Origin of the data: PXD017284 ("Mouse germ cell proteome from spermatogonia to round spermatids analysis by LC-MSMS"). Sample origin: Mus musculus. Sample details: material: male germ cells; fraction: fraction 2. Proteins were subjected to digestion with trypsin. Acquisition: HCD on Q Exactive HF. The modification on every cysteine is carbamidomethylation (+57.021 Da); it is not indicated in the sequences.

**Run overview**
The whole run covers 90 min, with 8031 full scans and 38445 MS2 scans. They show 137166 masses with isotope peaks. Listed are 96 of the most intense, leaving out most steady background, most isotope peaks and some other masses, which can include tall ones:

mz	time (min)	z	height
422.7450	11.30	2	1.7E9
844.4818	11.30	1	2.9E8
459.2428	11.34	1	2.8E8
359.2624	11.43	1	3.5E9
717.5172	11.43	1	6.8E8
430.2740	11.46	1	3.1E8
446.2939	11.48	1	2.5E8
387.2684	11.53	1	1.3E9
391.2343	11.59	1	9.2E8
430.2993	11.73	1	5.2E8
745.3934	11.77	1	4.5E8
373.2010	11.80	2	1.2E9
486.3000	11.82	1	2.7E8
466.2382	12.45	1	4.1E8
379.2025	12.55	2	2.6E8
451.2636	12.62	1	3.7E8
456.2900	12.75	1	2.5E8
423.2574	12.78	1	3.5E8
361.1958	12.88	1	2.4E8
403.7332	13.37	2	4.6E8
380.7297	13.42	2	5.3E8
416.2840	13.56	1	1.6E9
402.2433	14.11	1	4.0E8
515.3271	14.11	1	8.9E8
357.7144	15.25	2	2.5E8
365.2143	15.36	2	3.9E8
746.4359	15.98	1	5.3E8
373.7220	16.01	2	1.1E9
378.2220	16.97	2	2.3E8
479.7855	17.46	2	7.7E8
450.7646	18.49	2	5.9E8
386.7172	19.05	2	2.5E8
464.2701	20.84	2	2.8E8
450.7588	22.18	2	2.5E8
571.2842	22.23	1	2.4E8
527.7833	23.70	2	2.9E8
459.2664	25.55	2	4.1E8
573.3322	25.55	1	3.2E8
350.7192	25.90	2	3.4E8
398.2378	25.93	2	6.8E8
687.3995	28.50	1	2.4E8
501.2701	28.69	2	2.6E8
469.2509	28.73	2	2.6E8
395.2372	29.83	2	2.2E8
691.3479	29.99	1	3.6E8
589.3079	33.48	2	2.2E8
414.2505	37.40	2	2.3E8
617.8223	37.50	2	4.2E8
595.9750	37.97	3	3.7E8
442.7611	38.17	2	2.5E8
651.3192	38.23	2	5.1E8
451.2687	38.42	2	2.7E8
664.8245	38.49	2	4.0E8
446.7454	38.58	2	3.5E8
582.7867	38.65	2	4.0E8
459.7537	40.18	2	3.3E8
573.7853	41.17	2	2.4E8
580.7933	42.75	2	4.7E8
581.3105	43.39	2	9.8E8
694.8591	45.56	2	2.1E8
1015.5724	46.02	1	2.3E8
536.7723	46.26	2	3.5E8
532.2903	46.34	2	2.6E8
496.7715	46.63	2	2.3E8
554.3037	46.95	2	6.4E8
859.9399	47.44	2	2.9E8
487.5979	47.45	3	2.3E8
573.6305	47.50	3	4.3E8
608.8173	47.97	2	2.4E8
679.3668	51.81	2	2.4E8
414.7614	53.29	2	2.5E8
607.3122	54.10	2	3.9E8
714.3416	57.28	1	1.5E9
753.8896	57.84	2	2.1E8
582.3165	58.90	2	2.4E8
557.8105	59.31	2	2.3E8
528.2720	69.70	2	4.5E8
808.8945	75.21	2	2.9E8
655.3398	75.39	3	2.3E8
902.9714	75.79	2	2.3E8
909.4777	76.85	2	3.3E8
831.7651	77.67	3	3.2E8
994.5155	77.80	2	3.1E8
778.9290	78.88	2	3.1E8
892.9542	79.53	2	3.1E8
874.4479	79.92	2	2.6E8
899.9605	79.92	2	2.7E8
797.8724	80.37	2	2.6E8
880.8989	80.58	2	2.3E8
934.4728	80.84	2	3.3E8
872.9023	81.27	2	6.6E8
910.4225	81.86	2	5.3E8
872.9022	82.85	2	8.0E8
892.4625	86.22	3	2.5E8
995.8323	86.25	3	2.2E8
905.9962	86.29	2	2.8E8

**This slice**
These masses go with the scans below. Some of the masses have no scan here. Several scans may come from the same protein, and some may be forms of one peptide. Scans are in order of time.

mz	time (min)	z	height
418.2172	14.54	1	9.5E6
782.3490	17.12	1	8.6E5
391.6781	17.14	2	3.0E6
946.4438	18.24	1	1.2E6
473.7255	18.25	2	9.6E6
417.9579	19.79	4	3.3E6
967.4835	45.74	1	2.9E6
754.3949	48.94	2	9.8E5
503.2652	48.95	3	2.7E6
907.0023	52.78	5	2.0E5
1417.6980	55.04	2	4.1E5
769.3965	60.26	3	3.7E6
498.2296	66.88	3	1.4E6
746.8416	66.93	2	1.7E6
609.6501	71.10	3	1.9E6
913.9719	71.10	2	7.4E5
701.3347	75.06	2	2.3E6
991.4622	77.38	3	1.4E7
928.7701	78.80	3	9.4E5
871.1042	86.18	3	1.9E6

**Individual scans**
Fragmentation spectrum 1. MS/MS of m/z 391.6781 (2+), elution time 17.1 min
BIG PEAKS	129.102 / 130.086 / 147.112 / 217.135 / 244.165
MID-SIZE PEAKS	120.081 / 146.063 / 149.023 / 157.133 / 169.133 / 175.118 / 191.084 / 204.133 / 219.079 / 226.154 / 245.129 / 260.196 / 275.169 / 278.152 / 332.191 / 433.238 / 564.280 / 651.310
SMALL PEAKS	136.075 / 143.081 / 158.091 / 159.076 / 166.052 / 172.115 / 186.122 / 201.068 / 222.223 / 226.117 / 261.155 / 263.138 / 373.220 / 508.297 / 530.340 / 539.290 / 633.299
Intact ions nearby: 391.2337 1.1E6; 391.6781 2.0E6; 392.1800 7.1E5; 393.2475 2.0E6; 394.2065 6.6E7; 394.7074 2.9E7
Fragment annotation: 147.112 = y1 +K | 204.133 = y2 +G | 275.169 = y3 +A | 332.191 = y4 +G | 433.238 = y5 +T | 564.280 = y6 +M | 651.310 = y7 +S | 219.079 = b2 +MS | 129.102 = y1-18 | 130.086 = y1-17 | 186.122 = y2-18 | 633.299 = y7-18 | 201.068 = b2-18 | 191.084 = a2 | 159.076 = int TG
Hits:
- MSMTGAGK - 99%
Source protein: Histone-lysine N-methyltransferase EHMT2 (Ehmt2, Q9Z148)

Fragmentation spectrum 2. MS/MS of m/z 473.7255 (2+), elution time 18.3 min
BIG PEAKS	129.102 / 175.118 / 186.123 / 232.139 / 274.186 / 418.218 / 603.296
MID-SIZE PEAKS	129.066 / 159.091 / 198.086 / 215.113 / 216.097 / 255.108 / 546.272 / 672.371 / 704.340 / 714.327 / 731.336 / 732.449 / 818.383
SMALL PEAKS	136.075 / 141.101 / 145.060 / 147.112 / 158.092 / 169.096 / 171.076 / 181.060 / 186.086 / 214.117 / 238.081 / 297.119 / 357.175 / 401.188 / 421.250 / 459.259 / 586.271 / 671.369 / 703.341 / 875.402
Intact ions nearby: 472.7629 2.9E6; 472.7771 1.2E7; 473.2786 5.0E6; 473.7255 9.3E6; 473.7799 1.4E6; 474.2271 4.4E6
Fragment annotation: 175.118 = y1 +R | 232.139 = y2 +G | 418.218 = y3 +W | 546.272 = y4 +Q | 603.296 = y5 +G | 818.383 = y7 +SQ | 875.402 = y8 +G | 129.066 = b2 +AG | 216.097 = b3 +S | 158.092 = y1-17 | 215.113 = y2-17 | 401.188 = y3-17 | 586.271 = y5-17 | 714.327 = y6-17 | 198.086 = b3-18 | 145.060 = int GS | 186.086 = int QG | 159.091 = imm(W)
Hits:
- AGSQGQWGR - 99%
Source protein: 7-dehydrocholesterol reductase (Dhcr7, O88455)

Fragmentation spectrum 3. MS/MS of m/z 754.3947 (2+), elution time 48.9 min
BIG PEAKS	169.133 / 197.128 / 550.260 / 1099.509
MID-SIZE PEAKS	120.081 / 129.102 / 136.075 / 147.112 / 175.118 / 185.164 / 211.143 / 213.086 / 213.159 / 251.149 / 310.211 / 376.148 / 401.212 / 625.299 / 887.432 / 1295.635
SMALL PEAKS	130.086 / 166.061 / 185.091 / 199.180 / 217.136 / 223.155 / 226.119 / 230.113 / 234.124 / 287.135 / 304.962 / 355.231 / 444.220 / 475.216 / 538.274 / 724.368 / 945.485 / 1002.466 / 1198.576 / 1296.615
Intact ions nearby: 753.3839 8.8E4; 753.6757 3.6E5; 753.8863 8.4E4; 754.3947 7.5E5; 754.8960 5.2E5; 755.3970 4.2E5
Fragment annotation: 175.118 = y1 +R | 401.212 = y3 +PE | 538.274 = y4 +H | 625.299 = y5 +S | 724.368 = y6 +V | 887.432 = y7 +Y | 444.220 = y7^2+ | 1002.466 = y8 +D | 1099.509 = y9 +P | 550.260 = y9^2+ | 1198.576 = y10 +V | 1295.635 = y11 +P | 213.159 = b2 +VL | 310.211 = b3 +P | 287.135 = y2-17 | 185.164 = a2 | 169.133 = int PV-28 | 185.091 = int PD-28 | 197.128 = int PV | 211.143 = int LP | 213.086 = int PD | 376.148 = int PDY | 475.216 = int VPDY | 136.075 = imm(Y)
Hits:
- VLPVPDYVSHPER - 99%
Source protein: U5 small nuclear ribonucleoprotein TSSC4 (Tssc4, Q9JHE7)

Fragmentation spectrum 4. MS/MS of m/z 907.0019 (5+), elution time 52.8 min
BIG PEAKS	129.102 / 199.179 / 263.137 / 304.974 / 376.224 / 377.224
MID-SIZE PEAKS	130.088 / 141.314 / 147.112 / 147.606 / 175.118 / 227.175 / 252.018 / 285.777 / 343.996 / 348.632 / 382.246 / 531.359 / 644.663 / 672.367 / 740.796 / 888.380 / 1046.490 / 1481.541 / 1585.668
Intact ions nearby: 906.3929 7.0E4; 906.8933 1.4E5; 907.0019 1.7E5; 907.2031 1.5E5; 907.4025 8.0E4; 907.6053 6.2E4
Fragment annotation: nothing assigned
Hits: no peptide assigned

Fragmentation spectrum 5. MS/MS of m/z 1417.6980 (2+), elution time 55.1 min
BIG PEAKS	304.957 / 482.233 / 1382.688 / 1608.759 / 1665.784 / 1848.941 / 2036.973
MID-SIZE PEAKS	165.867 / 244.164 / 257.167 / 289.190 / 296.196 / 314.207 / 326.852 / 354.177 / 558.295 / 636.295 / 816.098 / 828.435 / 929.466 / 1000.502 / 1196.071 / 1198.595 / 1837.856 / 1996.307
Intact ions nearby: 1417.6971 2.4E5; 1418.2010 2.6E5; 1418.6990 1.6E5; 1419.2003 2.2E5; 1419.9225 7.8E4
Fragment annotation: 244.164 = y2 +PK | 558.295 = y5 +EGQ | 828.435 = y8 +AAQ | 929.466 = y9 +T | 1198.595 = y12 +PAT | 1382.688 = y14 +PS | 1608.759 = y16 +PE | 1665.784 = y17 +G | 2036.973 = y22 | 314.207 = b3 +LLS | 296.196 = b3-18 | 354.177 = int PGAQ | 482.233 = int PGAQGA
Hits:
- LLSMPGAQGAATAGPEPSPATTAAQEGQPK - 90%
Source protein: Histone-lysine N-methyltransferase EHMT2 (Ehmt2, Q9Z148)

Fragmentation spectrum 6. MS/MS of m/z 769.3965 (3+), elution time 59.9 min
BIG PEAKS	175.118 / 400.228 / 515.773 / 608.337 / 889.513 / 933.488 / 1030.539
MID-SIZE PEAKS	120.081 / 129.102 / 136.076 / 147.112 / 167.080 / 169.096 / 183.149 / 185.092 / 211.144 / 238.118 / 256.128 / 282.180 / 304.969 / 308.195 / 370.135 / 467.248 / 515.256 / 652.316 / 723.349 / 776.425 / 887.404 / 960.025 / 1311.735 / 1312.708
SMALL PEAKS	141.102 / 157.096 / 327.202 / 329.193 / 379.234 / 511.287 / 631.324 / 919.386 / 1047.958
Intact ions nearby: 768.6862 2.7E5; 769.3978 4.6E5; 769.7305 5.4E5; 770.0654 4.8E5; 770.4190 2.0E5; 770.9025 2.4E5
Fragment annotation: 175.118 = y1 +R | 329.193 = y3 +PG | 400.228 = y4 +A | 515.256 = y5 +D | 652.316 = y6 +H | 723.349 = y7 +A | 933.488 = y9 +PL | 467.248 = y9^2+ | 1030.539 = y10 +P | 515.773 = y10^2+ | 960.025 = y20^2+ | 370.135 = b5-18 | 141.102 = int AP-28 | 169.096 = int AP | 183.149 = int PI-28 | 211.144 = int PI | 238.118 = int GTP-18 | 256.128 = int GTP | 282.180 = int PAL | 308.195 = int PPI | 379.234 = int PALP | 511.287 = int PIGTAA
Hits:
- GDGGTPPIGTAAPALPPLAHDAPGR - 90%
Source protein: Histone-lysine N-methyltransferase EHMT2 (Ehmt2, Q9Z148)

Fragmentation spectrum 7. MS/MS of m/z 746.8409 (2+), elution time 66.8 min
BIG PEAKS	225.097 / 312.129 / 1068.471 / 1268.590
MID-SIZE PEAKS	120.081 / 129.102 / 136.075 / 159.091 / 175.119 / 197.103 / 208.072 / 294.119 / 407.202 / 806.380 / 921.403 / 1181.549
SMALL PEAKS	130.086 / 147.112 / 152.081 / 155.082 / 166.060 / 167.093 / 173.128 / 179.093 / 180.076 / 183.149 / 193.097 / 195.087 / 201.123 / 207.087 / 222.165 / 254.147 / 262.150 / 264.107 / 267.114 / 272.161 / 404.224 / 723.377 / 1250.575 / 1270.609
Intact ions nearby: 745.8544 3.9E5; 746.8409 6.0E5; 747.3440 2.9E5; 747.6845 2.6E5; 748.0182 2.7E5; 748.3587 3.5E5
Fragment annotation: 175.119 = y1 +R | 404.224 = y4 +SAA | 806.380 = y7 +CLE | 921.403 = y8 +D | 1068.471 = y9 +F | 1181.549 = y10 +I | 1268.590 = y11 +S | 225.097 = b2 +SH | 312.129 = b3 +S | 1250.575 = y11-18 | 207.087 = b2-18 | 294.119 = b3-18 | 407.202 = b4-18 | 197.103 = a2 | 173.128 = int SI-28 | 201.123 = int SI | 120.081 = imm(F)
Hits:
- SHSIFDCLESAAR - 99%
Source protein: U5 small nuclear ribonucleoprotein TSSC4 (Tssc4, Q9JHE7)

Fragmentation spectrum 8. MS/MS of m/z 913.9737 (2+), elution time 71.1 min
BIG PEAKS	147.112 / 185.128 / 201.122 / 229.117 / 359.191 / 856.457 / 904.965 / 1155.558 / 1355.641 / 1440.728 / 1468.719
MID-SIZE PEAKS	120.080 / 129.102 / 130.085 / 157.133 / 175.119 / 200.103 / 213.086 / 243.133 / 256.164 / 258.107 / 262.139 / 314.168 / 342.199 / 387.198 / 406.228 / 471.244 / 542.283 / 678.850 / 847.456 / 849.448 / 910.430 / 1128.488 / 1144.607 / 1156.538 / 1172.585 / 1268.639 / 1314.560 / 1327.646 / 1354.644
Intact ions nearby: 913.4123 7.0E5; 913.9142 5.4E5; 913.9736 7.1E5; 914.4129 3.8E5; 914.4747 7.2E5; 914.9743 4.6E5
Fragment annotation: 387.198 = y3 +PRD | 1172.585 = y10 | 678.850 = y12^2+ +AL | 849.448 = y15^2+ +VLE | 229.117 = b2 +EV | 342.199 = b3 +L | 471.244 = b4 +E | 542.283 = b5 +A | 1440.728 = b13 | 847.456 = b15^2+ +PR | 1155.558 = y10-17 | 1268.639 = y11-17 | 1468.719 = y13-17 | 201.122 = a2 | 904.965 = p-18^2+ | 314.168 = int LEA
Hits:
- EVLEALGEVMVNRPRD - 99%
Source protein: ATP-binding cassette sub-family F member 1 (Abcf1, Q6P542)

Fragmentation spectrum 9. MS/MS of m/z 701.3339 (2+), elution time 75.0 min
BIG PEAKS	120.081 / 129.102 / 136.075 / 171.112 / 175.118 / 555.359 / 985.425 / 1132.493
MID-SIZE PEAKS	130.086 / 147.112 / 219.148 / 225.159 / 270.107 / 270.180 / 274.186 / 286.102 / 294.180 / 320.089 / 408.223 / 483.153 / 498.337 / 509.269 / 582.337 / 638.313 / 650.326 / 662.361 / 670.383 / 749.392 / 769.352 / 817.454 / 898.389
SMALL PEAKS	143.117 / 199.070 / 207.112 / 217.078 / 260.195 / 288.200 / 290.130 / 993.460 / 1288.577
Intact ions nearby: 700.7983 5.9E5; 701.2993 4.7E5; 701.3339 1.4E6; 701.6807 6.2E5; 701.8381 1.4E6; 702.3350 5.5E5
Fragment annotation: 147.112 = y1 +K | 294.180 = y2 +F | 408.223 = y3 +N | 509.269 = y4 +T | 638.313 = y5 +E | 769.352 = y6 +M | 898.389 = y7 +E | 985.425 = y8 +S | 1132.493 = y9 +F | 1288.577 = y11 +GV | 171.112 = b2 +LG | 270.180 = b3 +V | 129.102 = y1-18 | 130.086 = y1-17 | 143.117 = a2 | 120.081 = imm(F)
Hits:
- LGVFSEMETNFK - 99%
Source protein: Acidic fibroblast growth factor intracellular-binding protein (Fibp, Q9JI19)

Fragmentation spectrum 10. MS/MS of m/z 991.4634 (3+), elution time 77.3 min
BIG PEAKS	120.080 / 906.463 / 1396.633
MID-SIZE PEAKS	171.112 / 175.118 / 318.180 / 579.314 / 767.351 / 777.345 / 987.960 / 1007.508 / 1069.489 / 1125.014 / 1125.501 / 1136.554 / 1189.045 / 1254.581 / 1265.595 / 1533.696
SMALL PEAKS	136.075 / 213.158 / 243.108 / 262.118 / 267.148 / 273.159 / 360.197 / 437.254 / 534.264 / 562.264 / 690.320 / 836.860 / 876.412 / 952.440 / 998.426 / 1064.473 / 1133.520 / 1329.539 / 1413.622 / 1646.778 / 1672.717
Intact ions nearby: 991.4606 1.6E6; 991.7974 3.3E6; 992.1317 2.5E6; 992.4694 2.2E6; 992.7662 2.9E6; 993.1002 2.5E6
Fragment annotation: 175.118 = y1 +R | 906.463 = y7 | 1007.508 = y8 +T | 1136.554 = y9 +E | 1265.595 = y10 +E | 1396.633 = y11 +M | 1533.696 = y12 +H | 767.351 = y12^2+ | 1646.778 = y13 +L | 952.440 = y15^2+ +EQ | 987.960 = y16^2+ +A | 1133.520 = y18^2+ +QY | 1254.581 = y20^2+ +NQ | 171.112 = b2 +IG | 318.180 = b3 +F | 1125.014 = y18-17^2+ | 562.264 = b5-17 | 690.320 = b6-17 | 243.108 = int NQ | 262.118 = int FN | 120.080 = imm(F) | 136.075 = imm(Y)
Hits:
- IGFFNQQYAEQLHMEETPTEYLQR - 99%
Source protein: ATP-binding cassette sub-family F member 1 (Abcf1, Q6P542)

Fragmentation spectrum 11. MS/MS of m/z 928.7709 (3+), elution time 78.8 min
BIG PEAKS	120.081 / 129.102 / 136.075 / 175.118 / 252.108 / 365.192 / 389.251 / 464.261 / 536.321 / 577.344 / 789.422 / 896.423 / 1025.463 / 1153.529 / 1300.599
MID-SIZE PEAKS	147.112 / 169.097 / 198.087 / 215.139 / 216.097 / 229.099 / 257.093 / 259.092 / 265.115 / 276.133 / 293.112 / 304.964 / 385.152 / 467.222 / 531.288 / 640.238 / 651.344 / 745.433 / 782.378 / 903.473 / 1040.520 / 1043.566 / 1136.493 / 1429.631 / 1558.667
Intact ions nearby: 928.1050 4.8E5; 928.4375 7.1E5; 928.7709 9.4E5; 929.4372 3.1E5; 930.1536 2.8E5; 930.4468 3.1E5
Fragment annotation: 175.118 = y1 +R | 389.251 = y3 +TI | 536.321 = y4 +F | 651.344 = y5 +D | 782.378 = y6 +M | 896.423 = y7 +N | 1025.463 = y8 +E | 1153.529 = y9 +Q | 1300.599 = y10 +F | 1429.631 = y11 +E | 1558.667 = y12 +E | 252.108 = b2 +NH | 365.192 = b3 +L | 464.261 = b4 +V | 577.344 = b5 +L | 745.433 = b7 +PA | 531.288 = b10^2+ +TNT | 1136.493 = y9-17 | 1043.566 = b10-18 | 169.097 = int PA | 198.087 = int TN-18 | 215.139 = int TI | 216.097 = int TN | 259.092 = int EE | 265.115 = int TY | 276.133 = int FQ | 293.112 = int YE | 120.081 = imm(F) | 136.075 = imm(Y)
Hits:
- NHLVLPATNTYEEFQENMDFTIR as its M+2 isotope - 99%
Source protein: G2/M phase-specific E3 ubiquitin-protein ligase (G2e3, Q5RJY2)

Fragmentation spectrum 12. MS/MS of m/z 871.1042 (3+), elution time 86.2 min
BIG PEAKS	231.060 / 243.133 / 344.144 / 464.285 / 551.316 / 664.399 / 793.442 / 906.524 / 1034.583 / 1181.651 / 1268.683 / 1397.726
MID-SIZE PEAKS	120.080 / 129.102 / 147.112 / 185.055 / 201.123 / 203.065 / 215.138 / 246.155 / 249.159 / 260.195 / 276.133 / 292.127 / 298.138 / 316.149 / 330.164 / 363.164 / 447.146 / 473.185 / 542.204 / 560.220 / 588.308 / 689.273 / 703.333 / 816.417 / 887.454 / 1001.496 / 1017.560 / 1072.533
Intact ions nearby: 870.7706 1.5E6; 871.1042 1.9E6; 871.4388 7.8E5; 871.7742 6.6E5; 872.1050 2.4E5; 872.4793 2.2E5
Fragment annotation: nothing assigned
Hits: none found

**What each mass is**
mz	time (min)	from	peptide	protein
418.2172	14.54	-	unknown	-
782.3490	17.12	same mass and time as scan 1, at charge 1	MSMTGAGK	Ehmt2
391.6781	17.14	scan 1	MSMTGAGK	Ehmt2
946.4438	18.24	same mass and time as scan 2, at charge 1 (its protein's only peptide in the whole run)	AGSQGQWGR	Dhcr7 (rests on one peptide)
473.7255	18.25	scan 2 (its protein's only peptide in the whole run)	AGSQGQWGR	Dhcr7 (rests on one peptide)
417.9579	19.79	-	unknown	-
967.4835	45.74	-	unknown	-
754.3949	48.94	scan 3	VLPVPDYVSHPER	Tssc4
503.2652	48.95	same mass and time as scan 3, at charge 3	VLPVPDYVSHPER	Tssc4
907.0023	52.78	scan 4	unknown	-
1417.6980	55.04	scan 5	LLSMPGAQGAATAGPEPSPATTAAQEGQPK	Ehmt2
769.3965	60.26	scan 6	GDGGTPPIGTAAPALPPLAHDAPGR	Ehmt2
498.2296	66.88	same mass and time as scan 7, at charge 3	SHSIFDCLESAAR	Tssc4
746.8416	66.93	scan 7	SHSIFDCLESAAR	Tssc4
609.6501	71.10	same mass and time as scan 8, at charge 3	EVLEALGEVMVNRPRD	Abcf1
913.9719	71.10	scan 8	EVLEALGEVMVNRPRD	Abcf1
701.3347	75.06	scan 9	LGVFSEMETNFK	Fibp
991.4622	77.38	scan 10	IGFFNQQYAEQLHMEETPTEYLQR	Abcf1
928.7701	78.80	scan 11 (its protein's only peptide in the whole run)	NHLVLPATNTYEEFQENMDFTIR as its M+2 isotope	G2e3 (rests on one peptide)
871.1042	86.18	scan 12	unknown	-

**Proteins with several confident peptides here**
- Scans 1, 5 and 6: 3 peptides of Histone-lysine N-methyltransferase EHMT2 (Ehmt2, Q9Z148). These scans cover residues 185-192, 204-233 and 604-628 of its 1263 residues.
- Scans 3 and 7: 2 peptides of U5 small nuclear ribonucleoprotein TSSC4 (Tssc4, Q9JHE7). These scans cover residues 90-102 and 146-158 of its 317 residues.
- Scans 8 and 10: 2 peptides of ATP-binding cassette sub-family F member 1 (Abcf1, Q6P542). These scans cover residues 682-705 and 822-837 of its 837 residues.